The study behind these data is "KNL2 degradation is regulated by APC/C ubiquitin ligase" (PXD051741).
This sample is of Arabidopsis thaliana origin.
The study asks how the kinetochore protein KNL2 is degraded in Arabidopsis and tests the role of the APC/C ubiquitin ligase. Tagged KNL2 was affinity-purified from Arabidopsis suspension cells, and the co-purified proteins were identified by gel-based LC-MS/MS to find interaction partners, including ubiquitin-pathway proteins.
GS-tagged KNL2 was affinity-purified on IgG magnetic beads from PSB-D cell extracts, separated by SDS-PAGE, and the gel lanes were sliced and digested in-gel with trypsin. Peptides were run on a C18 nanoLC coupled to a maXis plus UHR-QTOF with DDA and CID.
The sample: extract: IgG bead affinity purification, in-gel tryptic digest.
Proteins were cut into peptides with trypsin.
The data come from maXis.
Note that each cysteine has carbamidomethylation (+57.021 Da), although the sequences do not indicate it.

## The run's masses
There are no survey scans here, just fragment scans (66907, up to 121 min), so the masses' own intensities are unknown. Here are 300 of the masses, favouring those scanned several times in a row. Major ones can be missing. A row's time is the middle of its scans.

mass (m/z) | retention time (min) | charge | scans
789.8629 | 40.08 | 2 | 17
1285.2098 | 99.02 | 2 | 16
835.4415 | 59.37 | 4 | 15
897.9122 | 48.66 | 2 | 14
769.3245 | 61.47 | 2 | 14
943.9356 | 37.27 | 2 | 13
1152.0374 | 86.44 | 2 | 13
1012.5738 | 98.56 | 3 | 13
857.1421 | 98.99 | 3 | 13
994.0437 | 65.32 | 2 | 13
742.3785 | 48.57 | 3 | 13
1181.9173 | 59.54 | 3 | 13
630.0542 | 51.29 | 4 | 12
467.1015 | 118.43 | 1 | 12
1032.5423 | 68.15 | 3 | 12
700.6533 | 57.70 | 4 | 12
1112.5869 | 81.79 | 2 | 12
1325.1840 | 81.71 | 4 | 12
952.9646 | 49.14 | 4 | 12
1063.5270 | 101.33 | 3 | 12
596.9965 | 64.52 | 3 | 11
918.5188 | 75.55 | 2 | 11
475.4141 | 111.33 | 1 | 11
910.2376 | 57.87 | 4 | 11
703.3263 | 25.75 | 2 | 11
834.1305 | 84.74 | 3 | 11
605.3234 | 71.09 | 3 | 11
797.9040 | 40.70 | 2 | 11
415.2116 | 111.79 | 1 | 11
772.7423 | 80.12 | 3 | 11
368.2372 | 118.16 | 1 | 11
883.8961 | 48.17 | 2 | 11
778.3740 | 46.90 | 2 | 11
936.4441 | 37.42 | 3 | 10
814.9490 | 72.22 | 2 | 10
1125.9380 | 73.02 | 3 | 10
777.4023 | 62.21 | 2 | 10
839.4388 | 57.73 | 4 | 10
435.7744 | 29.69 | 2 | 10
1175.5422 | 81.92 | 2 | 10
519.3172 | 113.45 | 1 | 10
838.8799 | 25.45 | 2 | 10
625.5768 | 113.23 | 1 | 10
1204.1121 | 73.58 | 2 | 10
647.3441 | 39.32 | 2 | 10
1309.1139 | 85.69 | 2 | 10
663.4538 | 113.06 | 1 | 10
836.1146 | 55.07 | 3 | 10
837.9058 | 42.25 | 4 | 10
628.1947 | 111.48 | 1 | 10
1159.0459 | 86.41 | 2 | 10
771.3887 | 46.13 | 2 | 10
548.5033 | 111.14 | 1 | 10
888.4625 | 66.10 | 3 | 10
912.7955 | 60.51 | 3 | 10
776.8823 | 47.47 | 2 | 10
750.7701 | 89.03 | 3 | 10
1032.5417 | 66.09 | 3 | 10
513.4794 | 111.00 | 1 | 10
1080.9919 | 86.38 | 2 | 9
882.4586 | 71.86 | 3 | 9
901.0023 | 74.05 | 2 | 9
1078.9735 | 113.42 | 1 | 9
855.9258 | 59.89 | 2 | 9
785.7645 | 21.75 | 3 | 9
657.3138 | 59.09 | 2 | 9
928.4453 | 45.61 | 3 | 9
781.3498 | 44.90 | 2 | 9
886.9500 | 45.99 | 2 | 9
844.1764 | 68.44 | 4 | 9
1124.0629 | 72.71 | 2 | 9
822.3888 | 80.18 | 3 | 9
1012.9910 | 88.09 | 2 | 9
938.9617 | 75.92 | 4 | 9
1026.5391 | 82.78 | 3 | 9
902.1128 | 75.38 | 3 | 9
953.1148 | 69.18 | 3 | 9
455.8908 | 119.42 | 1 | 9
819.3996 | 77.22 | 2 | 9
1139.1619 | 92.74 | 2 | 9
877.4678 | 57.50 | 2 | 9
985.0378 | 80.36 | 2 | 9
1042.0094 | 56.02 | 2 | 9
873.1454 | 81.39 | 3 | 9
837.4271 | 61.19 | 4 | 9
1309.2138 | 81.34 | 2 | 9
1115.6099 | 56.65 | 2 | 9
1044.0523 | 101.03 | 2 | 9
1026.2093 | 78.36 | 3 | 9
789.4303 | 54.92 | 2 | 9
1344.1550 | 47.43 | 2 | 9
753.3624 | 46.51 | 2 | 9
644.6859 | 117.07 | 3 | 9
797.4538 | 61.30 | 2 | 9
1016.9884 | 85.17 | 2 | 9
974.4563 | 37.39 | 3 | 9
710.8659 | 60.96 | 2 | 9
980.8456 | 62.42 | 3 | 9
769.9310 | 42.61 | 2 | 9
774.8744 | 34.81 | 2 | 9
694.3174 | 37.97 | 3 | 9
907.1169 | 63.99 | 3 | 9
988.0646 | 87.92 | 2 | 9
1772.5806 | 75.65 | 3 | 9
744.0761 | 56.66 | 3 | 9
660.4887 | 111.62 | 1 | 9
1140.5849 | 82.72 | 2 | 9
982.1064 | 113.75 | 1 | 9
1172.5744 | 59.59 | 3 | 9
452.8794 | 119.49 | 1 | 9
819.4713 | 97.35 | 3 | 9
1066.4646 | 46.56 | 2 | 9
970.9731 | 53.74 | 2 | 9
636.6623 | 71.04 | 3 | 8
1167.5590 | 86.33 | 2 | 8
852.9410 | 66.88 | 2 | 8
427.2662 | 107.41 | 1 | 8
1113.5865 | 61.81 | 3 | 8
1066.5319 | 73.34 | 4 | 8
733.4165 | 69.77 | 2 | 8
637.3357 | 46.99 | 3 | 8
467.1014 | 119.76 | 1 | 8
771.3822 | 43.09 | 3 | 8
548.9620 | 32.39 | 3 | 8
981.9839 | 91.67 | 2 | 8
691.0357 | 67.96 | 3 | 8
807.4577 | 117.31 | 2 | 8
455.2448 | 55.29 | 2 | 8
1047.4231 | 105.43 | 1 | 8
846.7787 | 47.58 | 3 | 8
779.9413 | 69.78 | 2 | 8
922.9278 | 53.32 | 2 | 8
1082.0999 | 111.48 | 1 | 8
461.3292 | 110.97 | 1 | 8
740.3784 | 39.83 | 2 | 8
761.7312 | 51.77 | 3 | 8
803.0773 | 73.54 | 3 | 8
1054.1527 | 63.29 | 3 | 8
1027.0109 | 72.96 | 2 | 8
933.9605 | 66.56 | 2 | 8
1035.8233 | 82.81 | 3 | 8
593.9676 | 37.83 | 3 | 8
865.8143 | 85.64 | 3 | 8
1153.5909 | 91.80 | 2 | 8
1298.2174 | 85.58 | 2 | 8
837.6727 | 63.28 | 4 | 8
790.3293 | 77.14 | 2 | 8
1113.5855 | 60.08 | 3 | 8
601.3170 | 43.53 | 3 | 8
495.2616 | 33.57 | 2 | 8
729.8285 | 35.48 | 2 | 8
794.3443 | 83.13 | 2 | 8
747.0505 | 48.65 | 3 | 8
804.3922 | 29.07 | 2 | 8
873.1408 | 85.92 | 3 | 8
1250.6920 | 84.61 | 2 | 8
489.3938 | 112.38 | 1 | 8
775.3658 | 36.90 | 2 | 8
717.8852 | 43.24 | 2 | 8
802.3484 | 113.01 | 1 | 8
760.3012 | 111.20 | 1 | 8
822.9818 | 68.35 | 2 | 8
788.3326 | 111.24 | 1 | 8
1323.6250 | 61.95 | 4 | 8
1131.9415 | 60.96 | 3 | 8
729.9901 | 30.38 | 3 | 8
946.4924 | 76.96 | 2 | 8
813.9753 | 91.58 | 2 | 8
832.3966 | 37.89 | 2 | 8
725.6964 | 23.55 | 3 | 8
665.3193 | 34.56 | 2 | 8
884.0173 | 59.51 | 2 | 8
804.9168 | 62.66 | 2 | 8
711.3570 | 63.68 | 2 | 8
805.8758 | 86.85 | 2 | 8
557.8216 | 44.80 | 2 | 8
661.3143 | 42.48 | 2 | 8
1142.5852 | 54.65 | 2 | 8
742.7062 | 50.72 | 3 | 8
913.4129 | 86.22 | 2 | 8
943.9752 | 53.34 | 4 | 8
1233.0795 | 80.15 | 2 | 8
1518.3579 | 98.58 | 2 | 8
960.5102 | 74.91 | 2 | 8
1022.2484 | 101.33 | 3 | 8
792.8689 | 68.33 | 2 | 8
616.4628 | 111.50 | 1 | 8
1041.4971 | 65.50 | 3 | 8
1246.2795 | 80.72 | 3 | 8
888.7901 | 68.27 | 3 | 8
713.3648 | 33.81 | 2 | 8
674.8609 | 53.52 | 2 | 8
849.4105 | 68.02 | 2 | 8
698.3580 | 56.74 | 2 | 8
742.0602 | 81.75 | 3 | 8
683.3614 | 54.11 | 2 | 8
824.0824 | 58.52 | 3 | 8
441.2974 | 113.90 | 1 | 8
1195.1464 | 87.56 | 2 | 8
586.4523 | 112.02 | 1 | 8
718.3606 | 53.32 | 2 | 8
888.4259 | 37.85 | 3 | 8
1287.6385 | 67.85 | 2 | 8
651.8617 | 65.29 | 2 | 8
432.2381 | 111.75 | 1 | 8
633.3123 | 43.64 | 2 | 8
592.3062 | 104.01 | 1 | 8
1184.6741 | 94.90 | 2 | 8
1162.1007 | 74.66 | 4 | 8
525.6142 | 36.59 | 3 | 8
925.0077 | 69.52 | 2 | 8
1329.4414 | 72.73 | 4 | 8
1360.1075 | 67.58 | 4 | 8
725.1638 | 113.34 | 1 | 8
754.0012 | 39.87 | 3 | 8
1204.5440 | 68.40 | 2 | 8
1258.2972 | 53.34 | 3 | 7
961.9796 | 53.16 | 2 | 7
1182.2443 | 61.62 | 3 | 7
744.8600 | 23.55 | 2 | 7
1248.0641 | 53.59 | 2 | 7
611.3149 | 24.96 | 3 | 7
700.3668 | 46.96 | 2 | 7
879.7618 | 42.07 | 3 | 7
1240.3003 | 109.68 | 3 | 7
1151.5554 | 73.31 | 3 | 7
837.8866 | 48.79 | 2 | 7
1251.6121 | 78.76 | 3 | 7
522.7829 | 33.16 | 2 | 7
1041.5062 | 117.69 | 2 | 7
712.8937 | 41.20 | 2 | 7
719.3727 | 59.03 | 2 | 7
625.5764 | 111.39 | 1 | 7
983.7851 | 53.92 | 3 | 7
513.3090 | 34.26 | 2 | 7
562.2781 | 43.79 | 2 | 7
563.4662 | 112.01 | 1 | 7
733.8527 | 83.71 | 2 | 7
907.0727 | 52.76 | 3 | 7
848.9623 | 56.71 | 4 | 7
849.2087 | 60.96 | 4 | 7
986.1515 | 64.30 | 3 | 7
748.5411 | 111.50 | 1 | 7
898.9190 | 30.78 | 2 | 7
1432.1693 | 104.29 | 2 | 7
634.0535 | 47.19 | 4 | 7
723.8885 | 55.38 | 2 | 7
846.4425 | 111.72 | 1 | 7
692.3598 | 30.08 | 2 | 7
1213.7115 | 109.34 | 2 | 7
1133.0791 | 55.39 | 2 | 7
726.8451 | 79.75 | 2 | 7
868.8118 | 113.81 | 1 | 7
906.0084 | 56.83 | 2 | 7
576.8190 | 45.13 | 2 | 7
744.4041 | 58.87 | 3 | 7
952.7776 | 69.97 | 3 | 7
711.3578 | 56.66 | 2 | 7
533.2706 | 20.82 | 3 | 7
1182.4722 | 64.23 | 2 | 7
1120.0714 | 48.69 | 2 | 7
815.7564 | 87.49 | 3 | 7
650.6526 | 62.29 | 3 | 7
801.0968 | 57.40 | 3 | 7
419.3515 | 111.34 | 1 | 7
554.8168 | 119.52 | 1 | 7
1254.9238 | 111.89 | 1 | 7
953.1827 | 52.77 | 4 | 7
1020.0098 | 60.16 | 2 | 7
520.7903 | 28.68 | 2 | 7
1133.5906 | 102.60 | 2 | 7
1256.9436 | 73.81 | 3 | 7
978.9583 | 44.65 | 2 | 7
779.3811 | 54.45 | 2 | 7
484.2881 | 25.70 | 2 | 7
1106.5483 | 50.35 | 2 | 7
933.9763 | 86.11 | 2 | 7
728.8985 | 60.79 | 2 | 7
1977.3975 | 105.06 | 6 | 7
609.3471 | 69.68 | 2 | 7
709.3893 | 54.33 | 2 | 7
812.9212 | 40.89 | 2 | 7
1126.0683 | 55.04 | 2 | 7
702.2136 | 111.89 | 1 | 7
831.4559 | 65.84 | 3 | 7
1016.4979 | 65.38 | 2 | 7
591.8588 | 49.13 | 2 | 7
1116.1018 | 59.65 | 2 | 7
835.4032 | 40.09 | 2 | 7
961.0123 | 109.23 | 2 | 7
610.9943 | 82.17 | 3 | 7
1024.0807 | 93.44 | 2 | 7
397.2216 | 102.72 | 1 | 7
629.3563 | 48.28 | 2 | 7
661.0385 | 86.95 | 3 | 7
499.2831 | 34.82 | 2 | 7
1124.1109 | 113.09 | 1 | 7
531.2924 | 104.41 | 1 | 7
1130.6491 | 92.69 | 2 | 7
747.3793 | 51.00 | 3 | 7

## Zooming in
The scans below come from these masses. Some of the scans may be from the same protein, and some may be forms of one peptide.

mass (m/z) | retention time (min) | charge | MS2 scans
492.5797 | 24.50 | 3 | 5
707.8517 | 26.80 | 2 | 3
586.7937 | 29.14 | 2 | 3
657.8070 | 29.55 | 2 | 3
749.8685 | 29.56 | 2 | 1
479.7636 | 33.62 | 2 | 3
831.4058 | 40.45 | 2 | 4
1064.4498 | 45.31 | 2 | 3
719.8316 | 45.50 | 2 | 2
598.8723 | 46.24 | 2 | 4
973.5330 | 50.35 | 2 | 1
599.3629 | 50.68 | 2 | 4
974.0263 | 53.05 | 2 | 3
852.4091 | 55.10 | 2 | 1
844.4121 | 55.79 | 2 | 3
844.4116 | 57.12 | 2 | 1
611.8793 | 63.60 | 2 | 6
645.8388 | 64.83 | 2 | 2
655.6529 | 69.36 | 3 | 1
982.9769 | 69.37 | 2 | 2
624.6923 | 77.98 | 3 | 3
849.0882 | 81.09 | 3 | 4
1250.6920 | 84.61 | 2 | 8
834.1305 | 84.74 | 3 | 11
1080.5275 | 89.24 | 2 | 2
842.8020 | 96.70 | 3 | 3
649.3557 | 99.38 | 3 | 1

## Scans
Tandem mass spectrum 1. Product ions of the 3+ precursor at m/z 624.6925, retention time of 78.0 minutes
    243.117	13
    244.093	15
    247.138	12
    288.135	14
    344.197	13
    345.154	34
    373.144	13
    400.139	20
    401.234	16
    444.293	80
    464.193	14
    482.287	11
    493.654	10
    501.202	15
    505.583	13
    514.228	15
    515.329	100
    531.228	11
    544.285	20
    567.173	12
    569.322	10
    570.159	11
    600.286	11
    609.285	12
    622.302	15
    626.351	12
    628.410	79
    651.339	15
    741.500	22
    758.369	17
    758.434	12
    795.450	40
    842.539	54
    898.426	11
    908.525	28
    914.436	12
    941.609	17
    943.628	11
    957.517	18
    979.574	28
Assignment: GVMISNESIVTLIAGVIR [very likely, 90%]
Source protein: Long chain acyl-CoA synthetase 4 (LACS4, Q9T0A0)
Interpreted peaks:
- 244.093: internal-NE
- 288.135: b3+
- 344.197: internal-VMI
- 444.293: y4+
- 515.329: y5+
- 628.410: y6+
- 741.500: y7+
- 842.539: y8+
- 914.436: b9-NH3+
- 941.609: y9+

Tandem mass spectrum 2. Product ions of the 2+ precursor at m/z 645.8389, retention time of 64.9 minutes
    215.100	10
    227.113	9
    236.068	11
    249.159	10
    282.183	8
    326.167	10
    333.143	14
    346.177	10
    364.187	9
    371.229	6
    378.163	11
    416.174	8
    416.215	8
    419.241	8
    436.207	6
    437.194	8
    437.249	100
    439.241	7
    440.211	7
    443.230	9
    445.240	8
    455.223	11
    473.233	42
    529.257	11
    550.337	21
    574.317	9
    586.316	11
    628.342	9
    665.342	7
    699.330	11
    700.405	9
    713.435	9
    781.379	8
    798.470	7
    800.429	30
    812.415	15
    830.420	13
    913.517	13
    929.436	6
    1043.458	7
Assignment: DVYLSYLPLAH [likely, 75%]; or DVYISYLPLAH [long shot, 20%]
I/L variants: identical fragment masses.
Source protein: Long chain acyl-CoA synthetase 4 (LACS4, Q9T0A0) (or a close relative)
Interpreted peaks (top candidate):
- 215.100: b2+
- 227.113: y2+
- 346.177: internal-YLS-H2O
- 364.187: internal-YLS
- 378.163: b3+
- 419.241: y4-H2O+
- 437.249: y4+
- 473.233: b4-H2O+
- 550.337: y5+
- 800.429: y7+
- 913.517: y8+

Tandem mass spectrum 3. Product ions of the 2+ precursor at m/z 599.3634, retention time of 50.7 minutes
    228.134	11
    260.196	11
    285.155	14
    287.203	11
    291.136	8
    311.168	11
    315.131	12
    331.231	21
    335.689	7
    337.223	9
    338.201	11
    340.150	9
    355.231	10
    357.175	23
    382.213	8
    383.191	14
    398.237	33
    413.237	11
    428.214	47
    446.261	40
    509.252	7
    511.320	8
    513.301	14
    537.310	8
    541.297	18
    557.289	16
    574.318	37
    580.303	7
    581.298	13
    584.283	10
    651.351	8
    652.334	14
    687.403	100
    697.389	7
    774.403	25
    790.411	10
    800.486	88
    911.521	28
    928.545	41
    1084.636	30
Assignment: IGVQIIQN(+0.98)ALK [near certain, 98%]
Source protein: Chaperonin CPN60, mitochondrial (CPN60, P29197) (or a close relative)
Interpreted peaks:
- 228.134: internal-VQ
- 260.196: y2+
- 285.155: internal-GVQ
- 315.131: internal-QN(+0.98)A
- 331.231: y3+
- 335.689: y6-NH3++
- 355.231: internal-QII
- 357.175: internal-IQN(+0.98)
- 398.237: b4+
- 428.214: internal-IQN(+0.98)A
- 446.261: y4+
- 511.320: b5+
- 557.289: y5-NH3+
- 574.318: y5+
- 687.403: y6+
- 800.486: y7+
- 911.521: y8-NH3+
- 928.545: y8+
- 1084.636: y10+

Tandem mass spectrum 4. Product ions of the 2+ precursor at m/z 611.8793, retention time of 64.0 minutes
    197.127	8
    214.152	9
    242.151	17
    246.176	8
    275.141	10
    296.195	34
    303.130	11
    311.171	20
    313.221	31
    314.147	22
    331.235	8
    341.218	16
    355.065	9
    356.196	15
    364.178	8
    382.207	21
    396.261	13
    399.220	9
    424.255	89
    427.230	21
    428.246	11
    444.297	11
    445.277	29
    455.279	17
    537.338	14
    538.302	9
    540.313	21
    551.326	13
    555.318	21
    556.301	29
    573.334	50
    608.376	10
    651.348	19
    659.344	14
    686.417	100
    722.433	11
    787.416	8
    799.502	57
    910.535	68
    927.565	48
Assignment: (+26.02)-IGVQIIQNALK [very likely, 90%]
Source protein: Chaperonin CPN60, mitochondrial (CPN60, P29197) (or a close relative)
Interpreted peaks:
- 197.127: b2+
- 214.152: internal-QI-CO
- 242.151: internal-QI
- 296.195: b3+
- 313.221: y3-H2O+
- 314.147: internal-QNA
- 331.235: y3+
- 341.218: internal-VQI
- 396.261: a4+
- 424.255: b4+
- 427.230: internal-IQNA
- 428.246: y4-NH3+
- 445.277: y4+
- 537.338: b5+
- 556.301: y5-NH3+
- 573.334: y5+
- 686.417: y6+
- 799.502: y7+
- 910.535: y8-NH3+
- 927.565: y8+

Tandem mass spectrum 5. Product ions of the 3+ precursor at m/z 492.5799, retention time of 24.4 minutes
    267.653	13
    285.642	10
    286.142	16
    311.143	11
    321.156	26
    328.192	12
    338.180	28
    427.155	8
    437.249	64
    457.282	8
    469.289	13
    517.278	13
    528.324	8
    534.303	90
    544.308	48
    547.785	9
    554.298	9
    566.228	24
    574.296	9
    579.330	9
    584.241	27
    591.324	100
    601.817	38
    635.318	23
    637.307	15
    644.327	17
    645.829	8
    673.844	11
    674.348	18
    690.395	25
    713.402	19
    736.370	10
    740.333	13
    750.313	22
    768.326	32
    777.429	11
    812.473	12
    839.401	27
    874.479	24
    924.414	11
Assignment: EGSDGRPSVGPVYR [near certain, 99%]
Source protein: Long chain acyl-CoA synthetase 4 (LACS4, Q9T0A0)
Interpreted peaks:
- 267.653: y4++
- 321.156: y2-NH3+
- 338.180: y2+
- 437.249: y3+
- 517.278: y4-NH3+
- 534.303: y4+
- 544.308: y10++
- 574.296: y5-NH3+
- 584.241: b6-H2O+
- 591.324: y5+
- 601.817: y11++
- 673.844: y13++
- 674.348: y13++ iso1
- 690.395: y6+
- 768.326: b8-H2O+
- 777.429: y7+
- 874.479: y8+
- 924.414: b10-H2O+

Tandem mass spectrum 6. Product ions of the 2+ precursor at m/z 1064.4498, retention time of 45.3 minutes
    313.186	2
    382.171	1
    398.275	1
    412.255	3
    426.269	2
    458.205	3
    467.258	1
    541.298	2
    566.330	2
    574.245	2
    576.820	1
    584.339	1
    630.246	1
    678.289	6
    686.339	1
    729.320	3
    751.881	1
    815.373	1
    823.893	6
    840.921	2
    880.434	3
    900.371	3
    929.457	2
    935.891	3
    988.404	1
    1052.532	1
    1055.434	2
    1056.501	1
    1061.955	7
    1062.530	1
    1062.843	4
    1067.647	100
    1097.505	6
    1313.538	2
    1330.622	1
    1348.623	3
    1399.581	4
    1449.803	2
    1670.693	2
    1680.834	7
Assignment: WAAEN(+0.98)GVSGDYDALCQNEK [very likely, 85%]
Source protein: Long chain acyl-CoA synthetase 4 (LACS4, Q9T0A0)
Interpreted peaks:
- 458.205: b4+
- 630.246: b6+
- 678.289: y5+
- 729.320: b7+
- 900.371: y16++
- 935.891: y17++
- 988.404: b10+
- 1055.434: parent-H2O++
- 1399.581: y12+
- 1670.693: y15+

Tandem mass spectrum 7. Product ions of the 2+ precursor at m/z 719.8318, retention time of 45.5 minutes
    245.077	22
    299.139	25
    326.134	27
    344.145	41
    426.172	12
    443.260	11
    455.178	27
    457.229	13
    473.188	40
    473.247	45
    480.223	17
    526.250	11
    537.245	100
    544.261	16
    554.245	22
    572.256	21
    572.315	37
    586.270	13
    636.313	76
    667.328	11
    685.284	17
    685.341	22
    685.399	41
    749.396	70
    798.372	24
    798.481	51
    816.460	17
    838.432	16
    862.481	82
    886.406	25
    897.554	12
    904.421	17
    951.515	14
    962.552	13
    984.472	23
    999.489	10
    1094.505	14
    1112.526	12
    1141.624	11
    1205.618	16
Assignment: YYQSVIDEMYK [very likely, 90%]
Source protein: Long chain acyl-CoA synthetase 4 (LACS4, Q9T0A0)
Interpreted peaks:
- 299.139: a2+
- 685.284: y5+
- 798.372: y6+
- 984.472: y8+
- 1094.505: y9-H2O+
- 1112.526: y9+

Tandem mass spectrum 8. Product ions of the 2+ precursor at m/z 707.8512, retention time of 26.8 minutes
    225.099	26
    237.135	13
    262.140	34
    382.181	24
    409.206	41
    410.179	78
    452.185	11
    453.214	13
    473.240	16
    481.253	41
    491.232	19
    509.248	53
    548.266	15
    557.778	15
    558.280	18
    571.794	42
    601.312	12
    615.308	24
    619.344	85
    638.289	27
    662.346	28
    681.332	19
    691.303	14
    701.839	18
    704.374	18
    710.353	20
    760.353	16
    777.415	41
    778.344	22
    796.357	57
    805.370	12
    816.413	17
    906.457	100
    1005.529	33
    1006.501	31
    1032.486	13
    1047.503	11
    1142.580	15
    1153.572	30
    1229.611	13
Assignment: GQSHVEASPLFDK [near certain, 99%]
Source protein: Long chain acyl-CoA synthetase 4 (LACS4, Q9T0A0)
Interpreted peaks:
- 225.099: internal-SH
- 237.135: internal-HV
- 262.140: y2+
- 382.181: a4+
- 409.206: y3+
- 410.179: b4+
- 473.240: internal-PLFD
- 481.253: a5+
- 491.232: b5-H2O+
- 509.248: b5+
- 571.794: y10++
- 615.308: y11++
- 619.344: y5+
- 638.289: b6+
- 777.415: y7+
- 778.344: b8-H2O+
- 796.357: b8+
- 906.457: y8+
- 1005.529: y9+
- 1006.501: b10+
- 1142.580: y10+
- 1153.572: b11+
- 1229.611: y11+

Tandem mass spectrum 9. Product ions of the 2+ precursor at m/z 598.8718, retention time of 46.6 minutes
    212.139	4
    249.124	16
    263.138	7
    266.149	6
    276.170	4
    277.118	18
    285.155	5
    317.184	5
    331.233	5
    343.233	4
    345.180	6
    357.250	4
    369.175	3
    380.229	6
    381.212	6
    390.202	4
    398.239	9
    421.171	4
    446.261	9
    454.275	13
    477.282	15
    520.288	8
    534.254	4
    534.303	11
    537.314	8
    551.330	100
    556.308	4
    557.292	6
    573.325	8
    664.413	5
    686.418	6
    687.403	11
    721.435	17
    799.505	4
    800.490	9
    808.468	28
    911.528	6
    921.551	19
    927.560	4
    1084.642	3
Compared with scan 3, the neutral mass is about 0.98 Da lighter. The peaks in common include scan 3's b4+ and y3+. Shifted by that mass: scan 3's y6+ to 686.418, y7+ to 799.505, y8+ to 927.560.
Assignment: IGVQIIQNALK [very likely, 90%]
Source protein: Chaperonin CPN60, mitochondrial (CPN60, P29197) (or a close relative)
Interpreted peaks:
- 331.233: y3+
- 380.229: b4-H2O+
- 381.212: b4-NH3+
- 398.239: b4+
- 556.308: y5-NH3+
- 686.418: y6+
- 799.505: y7+
- 927.560: y8+

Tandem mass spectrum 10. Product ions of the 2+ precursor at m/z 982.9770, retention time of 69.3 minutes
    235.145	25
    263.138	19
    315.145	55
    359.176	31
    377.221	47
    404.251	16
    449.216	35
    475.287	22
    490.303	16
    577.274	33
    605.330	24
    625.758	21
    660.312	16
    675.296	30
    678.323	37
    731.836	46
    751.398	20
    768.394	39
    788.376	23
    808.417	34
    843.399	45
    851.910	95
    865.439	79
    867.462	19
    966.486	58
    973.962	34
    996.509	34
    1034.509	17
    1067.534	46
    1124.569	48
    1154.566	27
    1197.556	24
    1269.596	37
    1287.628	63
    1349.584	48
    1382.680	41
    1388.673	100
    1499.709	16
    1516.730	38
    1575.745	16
Assignment: YVWQTYQEVYDIVMK [near certain, 99%]
Source protein: Long chain acyl-CoA synthetase 4 (LACS4, Q9T0A0)
Interpreted peaks:
- 235.145: a2+
- 263.138: b2+
- 315.145: internal-WQ
- 377.221: y3+
- 449.216: b3+
- 490.303: y4+
- 577.274: b4+
- 605.330: y5+
- 660.312: b5-H2O+
- 678.323: b5+
- 768.394: y6+
- 843.399: y13-NH3++
- 851.910: y13++
- 867.462: y7+
- 973.962: parent-H2O++
- 996.509: y8+
- 1124.569: y9+
- 1197.556: b9+
- 1287.628: y10+
- 1388.673: y11+
- 1499.709: y12-NH3+
- 1516.730: y12+

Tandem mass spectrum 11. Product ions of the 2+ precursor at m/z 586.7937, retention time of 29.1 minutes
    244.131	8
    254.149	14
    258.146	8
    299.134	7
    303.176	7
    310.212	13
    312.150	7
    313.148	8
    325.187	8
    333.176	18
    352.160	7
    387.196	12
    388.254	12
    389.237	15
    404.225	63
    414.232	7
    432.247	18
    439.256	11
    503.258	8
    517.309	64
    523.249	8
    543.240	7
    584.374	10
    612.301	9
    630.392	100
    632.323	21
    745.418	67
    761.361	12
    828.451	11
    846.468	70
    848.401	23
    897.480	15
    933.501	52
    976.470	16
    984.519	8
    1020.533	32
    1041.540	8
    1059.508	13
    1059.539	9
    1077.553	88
Assignment: (+26.02)-IGGASEAEVGEK [likely, 75%]
Source protein: Chaperonin CPN60, mitochondrial (CPN60, P29197), if the peptide is right
Interpreted peaks:
- 254.149: b3+
- 258.146: y2-H2O+
- 325.187: b4+
- 333.176: y3+
- 414.232: y4-H2O+
- 432.247: y4+
- 523.249: b6-H2O+
- 612.301: b7+
- 632.323: y6+
- 761.361: y7+
- 848.401: y8+
- 976.470: y10+

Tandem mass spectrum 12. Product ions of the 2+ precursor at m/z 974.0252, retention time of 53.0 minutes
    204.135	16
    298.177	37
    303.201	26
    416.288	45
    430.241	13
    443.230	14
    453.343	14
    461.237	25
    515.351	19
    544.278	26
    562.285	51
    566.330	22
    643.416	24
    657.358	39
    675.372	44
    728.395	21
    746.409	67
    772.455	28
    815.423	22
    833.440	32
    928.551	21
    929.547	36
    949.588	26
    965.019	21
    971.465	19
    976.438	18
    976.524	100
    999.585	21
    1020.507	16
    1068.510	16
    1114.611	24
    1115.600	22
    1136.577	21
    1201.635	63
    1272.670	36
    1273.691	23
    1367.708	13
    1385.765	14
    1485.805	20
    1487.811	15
Assignment: TPVYTIASN(+0.98)AGVEGAVIVGK [near certain, 99%]
Source protein: Chaperonin CPN60, mitochondrial (CPN60, P29197)
Interpreted peaks:
- 204.135: y2+
- 298.177: b3+
- 303.201: y3+
- 416.288: y4+
- 443.230: b4-H2O+
- 461.237: b4+
- 515.351: y5+
- 544.278: b5-H2O+
- 562.285: b5+
- 643.416: y7+
- 657.358: b6-H2O+
- 675.372: b6+
- 728.395: b7-H2O+
- 746.409: b7+
- 772.455: y8+
- 815.423: b8-H2O+
- 833.440: b8+
- 928.551: y10+
- 965.019: parent-H2O++
- 999.585: y11+
- 1114.611: y12+
- 1201.635: y13+
- 1272.670: y14+
- 1385.765: y15+

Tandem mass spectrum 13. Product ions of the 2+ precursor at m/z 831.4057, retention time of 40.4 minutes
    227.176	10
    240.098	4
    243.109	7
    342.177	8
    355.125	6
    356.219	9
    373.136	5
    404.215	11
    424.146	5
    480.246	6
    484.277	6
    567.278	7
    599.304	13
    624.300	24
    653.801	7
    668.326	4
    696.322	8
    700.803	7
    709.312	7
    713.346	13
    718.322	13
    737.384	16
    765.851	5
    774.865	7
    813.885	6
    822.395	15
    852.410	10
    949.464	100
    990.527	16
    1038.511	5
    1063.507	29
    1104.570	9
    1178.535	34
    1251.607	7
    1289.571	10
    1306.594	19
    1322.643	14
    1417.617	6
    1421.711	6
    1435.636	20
Assignment: LLEQDNPDLGYDAAK [near certain, 99%]
Source protein: Chaperonin CPN60, mitochondrial (CPN60, P29197) (or a close relative)
Interpreted peaks:
- 227.176: b2+
- 355.125: internal-EQD-H2O
- 356.219: b3+
- 373.136: internal-EQD
- 404.215: y4+
- 484.277: b4+
- 567.278: y5+
- 599.304: b5+
- 624.300: y6+
- 653.801: y12++
- 696.322: b6-NH3+
- 709.312: y13-H2O++
- 713.346: b6+
- 718.322: y13++
- 737.384: y7+
- 774.865: y14++
- 822.395: parent-H2O++
- 852.410: y8+
- 949.464: y9+
- 1038.511: b9+
- 1063.507: y10+
- 1178.535: y11+
- 1289.571: y12-NH3+
- 1306.594: y12+
- 1417.617: y13-H2O+
- 1435.636: y13+

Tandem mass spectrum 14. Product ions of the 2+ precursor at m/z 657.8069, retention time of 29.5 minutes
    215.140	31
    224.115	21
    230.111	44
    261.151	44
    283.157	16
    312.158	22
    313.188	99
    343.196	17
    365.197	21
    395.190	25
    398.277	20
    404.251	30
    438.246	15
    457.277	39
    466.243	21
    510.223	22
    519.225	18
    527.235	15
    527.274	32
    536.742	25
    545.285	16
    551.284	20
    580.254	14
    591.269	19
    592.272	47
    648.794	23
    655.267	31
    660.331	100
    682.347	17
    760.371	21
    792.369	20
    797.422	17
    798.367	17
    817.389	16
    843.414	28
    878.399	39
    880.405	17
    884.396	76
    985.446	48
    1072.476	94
Assignment: ELSTSDYDKEK [near certain, 99%]
Source protein: Chaperonin CPN60, mitochondrial (CPN60, P29197)
Interpreted peaks:
- 215.140: a2+
- 312.158: b3-H2O+
- 404.251: y3+
- 536.742: y9++
- 648.794: parent-H2O++
- 884.396: y7+
- 985.446: y8+
- 1072.476: y9+

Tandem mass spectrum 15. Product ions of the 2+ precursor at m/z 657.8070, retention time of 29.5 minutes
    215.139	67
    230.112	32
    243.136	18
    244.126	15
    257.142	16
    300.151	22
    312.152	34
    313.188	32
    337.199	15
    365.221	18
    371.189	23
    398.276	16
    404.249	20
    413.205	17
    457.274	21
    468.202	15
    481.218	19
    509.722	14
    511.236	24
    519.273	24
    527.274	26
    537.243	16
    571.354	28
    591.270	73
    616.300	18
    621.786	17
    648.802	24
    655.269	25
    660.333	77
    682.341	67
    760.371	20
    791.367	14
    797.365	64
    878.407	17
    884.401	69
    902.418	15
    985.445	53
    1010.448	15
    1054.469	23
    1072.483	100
The same precursor as scan 14 and at about the same time. Shared peaks include scan 14's y3+, y7+, y8+ and y9+.
Assignment: ELSTSDYDKEK [near certain, 99%]
Source protein: Chaperonin CPN60, mitochondrial (CPN60, P29197)
Interpreted peaks:
- 215.139: a2+
- 243.136: b2+
- 312.152: b3-H2O+
- 404.249: y3+
- 413.205: b4-H2O+
- 511.236: b9-H2O++
- 519.273: y4+
- 648.802: parent-H2O++
- 682.341: y5+
- 797.365: y6+
- 884.401: y7+
- 985.445: y8+
- 1054.469: y9-H2O+
- 1072.483: y9+

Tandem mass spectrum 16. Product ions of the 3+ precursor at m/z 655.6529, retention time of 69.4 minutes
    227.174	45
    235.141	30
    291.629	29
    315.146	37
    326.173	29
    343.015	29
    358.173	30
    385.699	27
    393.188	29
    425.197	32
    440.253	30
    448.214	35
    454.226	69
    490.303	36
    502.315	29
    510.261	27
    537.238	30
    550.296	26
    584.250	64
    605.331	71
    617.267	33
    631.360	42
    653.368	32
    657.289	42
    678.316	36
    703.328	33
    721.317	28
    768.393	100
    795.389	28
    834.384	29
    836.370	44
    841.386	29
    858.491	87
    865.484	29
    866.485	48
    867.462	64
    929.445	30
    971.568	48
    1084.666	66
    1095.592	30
Same neutral mass as scan 10, in a different charge state and at about the same time. Shared peaks include scan 10's b5+, y4+, y5+, y6+ and y7+.
Assignment: YVWQTYQEVYDIVMK [very likely, 90%]
Source protein: Long chain acyl-CoA synthetase 4 (LACS4, Q9T0A0)
Interpreted peaks:
- 235.141: a2+
- 490.303: y4+
- 605.331: y5+
- 678.316: b5+
- 768.393: y6+
- 841.386: b6+
- 867.462: y7+

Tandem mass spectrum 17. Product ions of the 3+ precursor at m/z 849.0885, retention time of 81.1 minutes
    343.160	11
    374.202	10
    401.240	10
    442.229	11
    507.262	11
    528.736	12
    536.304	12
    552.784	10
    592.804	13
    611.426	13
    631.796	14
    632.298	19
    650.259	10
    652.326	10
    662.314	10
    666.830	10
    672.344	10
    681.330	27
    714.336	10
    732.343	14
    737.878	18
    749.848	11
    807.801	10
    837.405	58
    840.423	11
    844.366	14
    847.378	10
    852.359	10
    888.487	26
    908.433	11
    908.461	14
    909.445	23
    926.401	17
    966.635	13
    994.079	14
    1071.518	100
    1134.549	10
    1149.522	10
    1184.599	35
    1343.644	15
Assignment: EQKEEAETFGLVIYAWDEFLK [very likely, 90%]
Source protein: Long chain acyl-CoA synthetase 4 (LACS4, Q9T0A0)
Interpreted peaks:
- 536.304: y4+
- 592.804: y9++
- 631.796: b11++
- 632.298: b11++ iso1
- 681.330: b12++
- 737.878: b13++
- 837.405: y6+
- 844.366: b7+
- 908.461: y7+
- 1071.518: y8+
- 1134.549: b19-H2O++
- 1149.522: b10+
- 1184.599: y9+
- 1343.644: b12-H2O+

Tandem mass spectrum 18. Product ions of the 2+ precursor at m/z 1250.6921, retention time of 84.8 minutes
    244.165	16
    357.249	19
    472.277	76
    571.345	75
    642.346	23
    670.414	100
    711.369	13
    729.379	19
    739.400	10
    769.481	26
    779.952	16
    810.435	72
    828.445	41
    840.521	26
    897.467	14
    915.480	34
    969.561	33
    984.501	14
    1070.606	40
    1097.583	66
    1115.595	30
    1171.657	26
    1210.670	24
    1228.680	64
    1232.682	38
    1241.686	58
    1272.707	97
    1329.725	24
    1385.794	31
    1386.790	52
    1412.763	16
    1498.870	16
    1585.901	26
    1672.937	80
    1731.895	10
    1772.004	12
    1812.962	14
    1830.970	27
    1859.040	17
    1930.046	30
Assignment: TALVDAASVSSLLTTTEAVVVDLPK [near certain, 99%]
Source protein: Chaperonin CPN60, mitochondrial (CPN60, P29197)
Interpreted peaks:
- 244.165: y2+
- 357.249: y3+
- 472.277: y4+
- 571.345: y5+
- 642.346: b7+
- 670.414: y6+
- 711.369: b8-H2O+
- 729.379: b8+
- 769.481: y7+
- 810.435: b9-H2O+
- 828.445: b9+
- 840.521: y8+
- 897.467: b10-H2O+
- 915.480: b10+
- 969.561: y9+
- 984.501: b11-H2O+
- 1070.606: y10+
- 1097.583: b12-H2O+
- 1115.595: b12+
- 1171.657: y11+
- 1210.670: b13-H2O+
- 1228.680: b13+
- 1241.686: parent-H2O++
- 1272.707: y12+
- 1329.725: b14+
- 1385.794: y13+
- 1386.790: y13+ iso1
- 1412.763: b15-H2O+
- 1498.870: y14+
- 1585.901: y15+
- 1672.937: y16+
- 1731.895: b18+
- 1772.004: y17+
- 1812.962: b19-H2O+
- 1830.970: b19+
- 1859.040: y18+
- 1930.046: b20+

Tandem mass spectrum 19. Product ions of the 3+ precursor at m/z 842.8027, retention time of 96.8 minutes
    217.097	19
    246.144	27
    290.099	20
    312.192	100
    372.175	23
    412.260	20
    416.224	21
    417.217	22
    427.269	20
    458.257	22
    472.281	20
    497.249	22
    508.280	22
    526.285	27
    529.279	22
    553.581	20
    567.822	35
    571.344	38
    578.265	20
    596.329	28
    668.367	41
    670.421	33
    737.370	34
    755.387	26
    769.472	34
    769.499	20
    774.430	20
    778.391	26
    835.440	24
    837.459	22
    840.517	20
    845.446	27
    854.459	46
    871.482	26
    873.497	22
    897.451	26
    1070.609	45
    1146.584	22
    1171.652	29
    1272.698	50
Against scan 18, the neutral mass is about 26.02 Da heavier. Recurring here: that scan's y4+, y5+, y6+, y7+, y8+, y10+, y11+ and y12+. Shifted by that mass: that scan's b7+ to 668.367, b8+ to 755.387, b9+ to 854.459.
Assignment: (+26.02)-TALVDAASVSSLLTTTEAVVVDLPK [very likely, 85%]
Source protein: Chaperonin CPN60, mitochondrial (CPN60, P29197)
Interpreted peaks:
- 312.192: b3+
- 472.281: y4+
- 508.280: b5-H2O+
- 526.285: b5+
- 571.344: y5+
- 668.367: b7+
- 670.421: y6+
- 755.387: b8+
- 769.472: y7+
- 840.517: y8+
- 854.459: b9+
- 1070.609: y10+
- 1171.652: y11+
- 1272.698: y12+

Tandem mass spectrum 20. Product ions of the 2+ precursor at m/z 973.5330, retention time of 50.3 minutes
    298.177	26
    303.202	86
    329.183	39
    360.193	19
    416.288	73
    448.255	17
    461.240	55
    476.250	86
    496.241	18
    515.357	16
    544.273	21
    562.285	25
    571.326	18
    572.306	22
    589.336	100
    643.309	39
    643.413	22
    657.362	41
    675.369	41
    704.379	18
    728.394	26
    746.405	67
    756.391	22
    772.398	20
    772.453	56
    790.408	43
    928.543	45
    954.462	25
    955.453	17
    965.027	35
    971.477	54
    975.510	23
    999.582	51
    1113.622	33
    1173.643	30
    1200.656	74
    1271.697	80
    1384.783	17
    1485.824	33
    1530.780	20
Against scan 12, this peptide measures about 0.98 Da lighter. The peaks in common include that scan's b7+, y3+, y4+, y5+, y7+, y8+, y10+ and y11+. Moved by the same mass: scan 12's y12+ to 1113.622, y13+ to 1200.656, y14+ to 1271.697, y15+ to 1384.783.
Assignment: TPVYTIASNAGVEGAVIVGK [near certain, 99%]
Source protein: Chaperonin CPN60, mitochondrial (CPN60, P29197)
Interpreted peaks:
- 298.177: b3+
- 303.202: y3+
- 360.193: internal-PVY
- 416.288: y4+
- 461.240: b4+
- 515.357: y5+
- 544.273: b5-H2O+
- 562.285: b5+
- 643.413: y7+
- 657.362: b6-H2O+
- 675.369: b6+
- 728.394: b7-H2O+
- 746.405: b7+
- 772.453: y8+
- 928.543: y10+
- 965.027: parent-NH3++
- 999.582: y11+
- 1113.622: y12+
- 1200.656: y13+
- 1271.697: y14+
- 1384.783: y15+
- 1485.824: y16+
- 1530.780: b16+

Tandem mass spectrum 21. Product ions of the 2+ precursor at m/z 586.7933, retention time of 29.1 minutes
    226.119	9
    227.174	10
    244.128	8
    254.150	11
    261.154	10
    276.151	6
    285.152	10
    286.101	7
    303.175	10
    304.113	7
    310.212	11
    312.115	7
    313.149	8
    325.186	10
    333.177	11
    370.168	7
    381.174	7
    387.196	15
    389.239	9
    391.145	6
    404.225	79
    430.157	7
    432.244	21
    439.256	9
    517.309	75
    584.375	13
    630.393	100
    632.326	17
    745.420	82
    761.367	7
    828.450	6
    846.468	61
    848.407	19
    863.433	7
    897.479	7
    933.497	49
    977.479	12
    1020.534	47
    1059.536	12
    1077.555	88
Assignment: (+26.02)-IGGASEAEVGEK [long shot, 35%]
Source protein: Chaperonin CPN60, mitochondrial (CPN60, P29197), if the peptide is right
Interpreted peaks:
- 254.150: b3+
- 276.151: y2+
- 325.186: b4+
- 333.177: y3+
- 432.244: y4+
- 632.326: y6+
- 761.367: y7+
- 848.407: y8+

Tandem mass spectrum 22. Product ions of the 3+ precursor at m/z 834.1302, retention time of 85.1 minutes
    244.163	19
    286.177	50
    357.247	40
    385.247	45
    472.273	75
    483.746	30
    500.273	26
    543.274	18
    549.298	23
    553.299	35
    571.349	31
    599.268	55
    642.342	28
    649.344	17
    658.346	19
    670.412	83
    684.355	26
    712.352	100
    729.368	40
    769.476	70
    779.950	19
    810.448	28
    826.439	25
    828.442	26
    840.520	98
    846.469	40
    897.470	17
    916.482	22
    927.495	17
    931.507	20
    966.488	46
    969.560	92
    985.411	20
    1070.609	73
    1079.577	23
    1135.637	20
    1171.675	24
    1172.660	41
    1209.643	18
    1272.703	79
The same neutral mass as scan 18, in a different charge state and at about the same time. Recurring here: scan 18's y5+, y6+, y7+, y8+, y9+, y10+, y11+ and y12+.
Assignment: TALVDAASVSSLLTTTEAVVVDLPK [near certain, 99%]
Source protein: Chaperonin CPN60, mitochondrial (CPN60, P29197)
Interpreted peaks:
- 244.163: y2+
- 286.177: b3+
- 357.247: y3+
- 385.247: b4+
- 472.273: y4+
- 500.273: b5+
- 553.299: b6-H2O+
- 571.349: y5+
- 642.342: b7+
- 670.412: y6+
- 729.368: b8+
- 769.476: y7+
- 810.448: b9-H2O+
- 828.442: b9+
- 840.520: y8+
- 897.470: b10-H2O+
- 969.560: y9+
- 1070.609: y10+
- 1171.675: y11+
- 1272.703: y12+

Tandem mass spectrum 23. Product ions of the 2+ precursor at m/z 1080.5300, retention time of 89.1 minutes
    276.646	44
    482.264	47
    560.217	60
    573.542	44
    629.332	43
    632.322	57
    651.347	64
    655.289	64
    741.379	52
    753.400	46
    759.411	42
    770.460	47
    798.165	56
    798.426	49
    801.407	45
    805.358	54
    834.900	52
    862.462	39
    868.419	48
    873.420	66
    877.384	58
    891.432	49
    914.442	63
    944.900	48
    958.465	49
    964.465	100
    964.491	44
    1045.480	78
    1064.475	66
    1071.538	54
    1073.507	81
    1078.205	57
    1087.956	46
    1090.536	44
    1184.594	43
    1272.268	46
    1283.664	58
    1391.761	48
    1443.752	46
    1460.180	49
Assignment: EEAETFGLVIYAWDEFLK [toss-up, 60%]
Source protein: Long chain acyl-CoA synthetase 4 (LACS4, Q9T0A0), if the peptide is right
Interpreted peaks:
- 560.217: b5+
- 877.384: b8+
- 891.432: y7-NH3+
- 1184.594: y9+
- 1283.664: y10+

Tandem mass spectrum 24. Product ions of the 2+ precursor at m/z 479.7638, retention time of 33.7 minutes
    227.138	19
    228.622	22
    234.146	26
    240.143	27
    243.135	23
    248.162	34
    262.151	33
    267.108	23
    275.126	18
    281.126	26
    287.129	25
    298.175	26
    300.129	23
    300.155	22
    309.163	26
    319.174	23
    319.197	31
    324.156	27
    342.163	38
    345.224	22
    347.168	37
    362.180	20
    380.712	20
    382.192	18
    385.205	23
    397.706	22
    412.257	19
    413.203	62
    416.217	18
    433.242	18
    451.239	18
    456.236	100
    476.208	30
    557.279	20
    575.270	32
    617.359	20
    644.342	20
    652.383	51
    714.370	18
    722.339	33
Assignment: (+26.02)-VTDALNATK [very likely, 90%]
Source protein: Chaperonin CPN60, mitochondrial (CPN60, P29197) (or a close relative)
Interpreted peaks:
- 227.138: b2+
- 248.162: y2+
- 300.155: internal-DAL
- 319.197: y3+
- 324.156: b3-H2O+
- 342.163: b3+
- 385.205: a4+
- 413.203: b4+
- 416.217: y4-NH3+
- 433.242: y4+
- 617.359: y6+
- 714.370: y7-H2O+

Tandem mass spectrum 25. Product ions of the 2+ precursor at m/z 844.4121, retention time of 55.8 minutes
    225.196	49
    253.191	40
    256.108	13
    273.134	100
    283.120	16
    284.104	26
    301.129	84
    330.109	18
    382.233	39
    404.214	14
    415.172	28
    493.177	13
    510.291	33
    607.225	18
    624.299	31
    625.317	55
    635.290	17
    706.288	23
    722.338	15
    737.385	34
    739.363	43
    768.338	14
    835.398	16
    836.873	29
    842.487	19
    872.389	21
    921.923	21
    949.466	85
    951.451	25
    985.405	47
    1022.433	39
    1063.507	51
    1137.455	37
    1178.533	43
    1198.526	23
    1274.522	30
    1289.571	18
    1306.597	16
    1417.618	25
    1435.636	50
Relative to scan 13, this peptide measures about 26.01 Da heavier. The peaks in common include that scan's y4+, y6+, y7+, y9+, y10+, y11+, y12+ and y13+. Moved by the same mass: that scan's b2+ to 253.191, b3+ to 382.233, b4+ to 510.291, b5+ to 625.317, b6+ to 739.363.
Assignment: (+26.02)-LLEQDNPDLGYDAAK [likely, 80%]
Source protein: Chaperonin CPN60, mitochondrial (CPN60, P29197) (or a close relative), if the peptide is right
Interpreted peaks:
- 225.196: a2+
- 253.191: b2+
- 382.233: b3+
- 404.214: y4+
- 510.291: b4+
- 624.299: y6+
- 625.317: b5+
- 722.338: b6-NH3+
- 737.385: y7+
- 739.363: b6+
- 835.398: parent-H2O++
- 949.466: y9+
- 951.451: b8+
- 1063.507: y10+
- 1178.533: y11+
- 1289.571: y12-NH3+
- 1306.597: y12+
- 1417.618: y13-H2O+
- 1435.636: y13+

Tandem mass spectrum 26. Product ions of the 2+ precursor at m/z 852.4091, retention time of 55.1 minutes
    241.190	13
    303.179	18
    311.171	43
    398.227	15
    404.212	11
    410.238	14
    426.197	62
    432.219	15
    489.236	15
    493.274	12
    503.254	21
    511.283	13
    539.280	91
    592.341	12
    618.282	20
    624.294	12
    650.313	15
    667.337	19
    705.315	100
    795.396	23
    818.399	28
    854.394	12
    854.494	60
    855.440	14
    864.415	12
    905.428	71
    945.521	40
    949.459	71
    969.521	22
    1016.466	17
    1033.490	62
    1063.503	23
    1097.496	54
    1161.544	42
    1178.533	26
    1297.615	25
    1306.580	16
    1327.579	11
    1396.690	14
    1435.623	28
Against scan 13, this peptide measures about 42.01 Da heavier. The peaks in common include that scan's y4+, y6+, y9+, y10+, y11+, y12+ and y13+. Shifted by that mass: that scan's b3+ to 398.227.
Assignment: (+42.01)-LLEQDNPDLGYDAAK [very likely, 85%]
Source protein: Chaperonin CPN60, mitochondrial (CPN60, P29197) (or a close relative)
Interpreted peaks:
- 241.190: a2+
- 398.227: b3+
- 404.212: y4+
- 624.294: y6+
- 949.459: y9+
- 1063.503: y10+
- 1178.533: y11+
- 1306.580: y12+
- 1435.623: y13+

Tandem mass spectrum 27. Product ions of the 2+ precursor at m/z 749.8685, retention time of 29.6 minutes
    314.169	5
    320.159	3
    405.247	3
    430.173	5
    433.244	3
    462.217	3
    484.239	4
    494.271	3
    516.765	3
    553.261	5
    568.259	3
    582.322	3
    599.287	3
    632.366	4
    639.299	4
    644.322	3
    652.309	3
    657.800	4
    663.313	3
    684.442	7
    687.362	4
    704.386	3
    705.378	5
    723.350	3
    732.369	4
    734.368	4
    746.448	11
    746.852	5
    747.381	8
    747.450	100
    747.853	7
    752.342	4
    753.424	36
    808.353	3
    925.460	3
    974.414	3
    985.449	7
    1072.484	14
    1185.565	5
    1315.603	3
Assignment: AIELSTSDYDKEK [likely, 75%]
Source protein: Chaperonin CPN60, mitochondrial (CPN60, P29197), if the peptide is right
Interpreted peaks:
- 314.169: b3+
- 657.800: y11++
- 985.449: y8+
- 1072.484: y9+
- 1185.565: y10+

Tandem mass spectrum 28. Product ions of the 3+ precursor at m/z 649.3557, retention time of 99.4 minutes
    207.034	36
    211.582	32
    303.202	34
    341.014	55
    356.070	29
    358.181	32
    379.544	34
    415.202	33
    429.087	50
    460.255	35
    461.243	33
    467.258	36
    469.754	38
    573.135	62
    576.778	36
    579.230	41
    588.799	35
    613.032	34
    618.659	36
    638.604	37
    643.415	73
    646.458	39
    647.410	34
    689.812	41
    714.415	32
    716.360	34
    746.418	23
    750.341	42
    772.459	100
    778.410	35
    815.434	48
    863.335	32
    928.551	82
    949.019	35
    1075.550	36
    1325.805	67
Same neutral mass as scan 20, in a different charge state, but 49 min later. Shared peaks include that scan's b4+, b7+, y3+, y7+, y8+ and y10+.
Assignment: TPVYTIASNAGVEGAVIVGK [very likely, 90%]
Source protein: Chaperonin CPN60, mitochondrial (CPN60, P29197)
Interpreted peaks:
- 303.202: y3+
- 461.243: b4+
- 643.415: y7+
- 746.418: b7+
- 772.459: y8+
- 815.434: b8-H2O+
- 928.551: y10+
- 1075.550: b11+

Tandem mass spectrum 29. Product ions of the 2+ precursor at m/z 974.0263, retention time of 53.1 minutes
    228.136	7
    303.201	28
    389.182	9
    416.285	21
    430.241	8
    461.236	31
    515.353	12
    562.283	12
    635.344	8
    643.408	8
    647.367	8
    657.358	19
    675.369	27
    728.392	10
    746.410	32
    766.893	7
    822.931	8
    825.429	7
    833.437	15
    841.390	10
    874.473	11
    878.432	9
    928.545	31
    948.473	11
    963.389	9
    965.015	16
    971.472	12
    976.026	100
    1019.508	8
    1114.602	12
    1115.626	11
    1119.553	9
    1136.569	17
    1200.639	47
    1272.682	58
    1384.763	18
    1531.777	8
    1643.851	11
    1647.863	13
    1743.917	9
The same precursor as scan 12 and at about the same time. The peaks in common include scan 12's b8+, y3+, y4+, y5+, y7+, y10+, y12+ and y14+.
Assignment: TPVYTIASN(+0.98)AGVEGAVIVGK [very likely, 95%]
Source protein: Chaperonin CPN60, mitochondrial (CPN60, P29197)
Interpreted peaks:
- 303.201: y3+
- 416.285: y4+
- 461.236: b4+
- 515.353: y5+
- 562.283: b5+
- 643.408: y7+
- 657.358: b6-H2O+
- 675.369: b6+
- 728.392: b7-H2O+
- 746.410: b7+
- 825.429: y17++
- 833.437: b8+
- 928.545: y10+
- 948.473: b9+
- 965.015: parent-H2O++
- 1019.508: b10+
- 1114.602: y12+
- 1272.682: y14+
- 1531.777: b16+
- 1743.917: b18+

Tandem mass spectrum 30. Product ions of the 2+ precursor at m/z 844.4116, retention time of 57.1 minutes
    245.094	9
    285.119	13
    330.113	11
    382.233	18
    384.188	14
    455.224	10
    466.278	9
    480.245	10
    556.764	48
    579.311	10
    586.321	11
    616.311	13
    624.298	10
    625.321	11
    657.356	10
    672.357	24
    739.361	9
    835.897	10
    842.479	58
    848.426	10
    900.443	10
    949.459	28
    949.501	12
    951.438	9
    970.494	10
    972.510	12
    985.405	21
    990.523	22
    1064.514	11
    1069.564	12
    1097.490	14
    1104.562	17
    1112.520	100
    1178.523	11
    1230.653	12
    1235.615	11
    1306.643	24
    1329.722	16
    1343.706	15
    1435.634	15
Compared with scan 13, this peptide measures about 26.01 Da heavier. Shared peaks include scan 13's y6+, y9+, y11+ and y13+. Moved by the same mass: scan 13's b3+ to 382.233, b5+ to 625.321, b6+ to 739.361, b9+ to 1064.514.
Assignment: (+26.02)-LLEQDNPDLGYDAAK [very likely, 85%]
Source protein: Chaperonin CPN60, mitochondrial (CPN60, P29197) (or a close relative)
Interpreted peaks:
- 382.233: b3+
- 624.298: y6+
- 625.321: b5+
- 739.361: b6+
- 835.897: parent-NH3++
- 949.459: y9+
- 951.438: b8+
- 1064.514: b9+
- 1178.523: y11+
- 1435.634: y13+

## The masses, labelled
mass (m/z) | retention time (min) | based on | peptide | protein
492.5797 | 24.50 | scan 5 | EGSDGRPSVGPVYR | LACS4
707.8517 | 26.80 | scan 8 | GQSHVEASPLFDK | LACS4
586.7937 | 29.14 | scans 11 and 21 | (+26.02)-IGGASEAEVGEK (uncertain) | CPN60, if the peptide is right
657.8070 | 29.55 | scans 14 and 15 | ELSTSDYDKEK | CPN60
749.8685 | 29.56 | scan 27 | AIELSTSDYDKEK (uncertain) | CPN60, if the peptide is right
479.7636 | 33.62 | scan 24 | (+26.02)-VTDALNATK | CPN60 (or a close relative)
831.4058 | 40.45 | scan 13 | LLEQDNPDLGYDAAK | CPN60 (or a close relative)
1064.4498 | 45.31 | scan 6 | WAAEN(+0.98)GVSGDYDALCQNEK | LACS4
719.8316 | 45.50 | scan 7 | YYQSVIDEMYK | LACS4
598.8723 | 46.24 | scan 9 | IGVQIIQNALK | CPN60 (or a close relative)
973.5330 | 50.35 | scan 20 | TPVYTIASNAGVEGAVIVGK | CPN60
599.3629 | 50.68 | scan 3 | IGVQIIQN(+0.98)ALK | CPN60 (or a close relative)
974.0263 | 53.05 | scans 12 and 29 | TPVYTIASN(+0.98)AGVEGAVIVGK | CPN60
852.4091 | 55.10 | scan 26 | (+42.01)-LLEQDNPDLGYDAAK | CPN60 (or a close relative)
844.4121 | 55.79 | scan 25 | (+26.02)-LLEQDNPDLGYDAAK (uncertain) | CPN60 (or a close relative), if the peptide is right
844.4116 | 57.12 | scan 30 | (+26.02)-LLEQDNPDLGYDAAK | CPN60 (or a close relative)
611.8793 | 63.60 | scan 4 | (+26.02)-IGVQIIQNALK | CPN60 (or a close relative)
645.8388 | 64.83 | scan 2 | DVYLSYLPLAH (I or L uncertain) | LACS4 (or a close relative)
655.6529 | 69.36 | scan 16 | YVWQTYQEVYDIVMK | LACS4
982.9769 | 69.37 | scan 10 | YVWQTYQEVYDIVMK | LACS4
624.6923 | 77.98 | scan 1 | GVMISNESIVTLIAGVIR | LACS4
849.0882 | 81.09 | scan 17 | EQKEEAETFGLVIYAWDEFLK | LACS4
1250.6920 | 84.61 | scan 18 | TALVDAASVSSLLTTTEAVVVDLPK | CPN60
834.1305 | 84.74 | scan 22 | TALVDAASVSSLLTTTEAVVVDLPK | CPN60
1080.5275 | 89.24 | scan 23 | EEAETFGLVIYAWDEFLK (uncertain) | LACS4, if the peptide is right
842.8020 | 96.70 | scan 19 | (+26.02)-TALVDAASVSSLLTTTEAVVVDLPK | CPN60
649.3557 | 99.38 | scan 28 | TPVYTIASNAGVEGAVIVGK | CPN60

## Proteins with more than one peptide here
- Scans 1, 2, 5, 6, 7, 8, 10, 16 and 17: 8 peptides of Long chain acyl-CoA synthetase 4 (LACS4, Q9T0A0). These scans cover residues 16-29, 77-91, 188-208, 240-257, 270-280, 362-374, 573-591 and 646-656 of its 666 residues. 1 of the peptides could also come from a close relative. Scan 23 may belong here too.
- Scans 3, 4, 9, 12, 13, 14, 15, 18, 19, 20, 22, 24, 26, 28, 29 and 30: 6 peptides of Chaperonin CPN60, mitochondrial (CPN60, P29197). These scans cover residues 384-394, 426-434, 468-513 and 533-557 of its 577 residues. 3 of the peptides could also come from a close relative. Scans 11, 21, 25 and 27 may belong here too.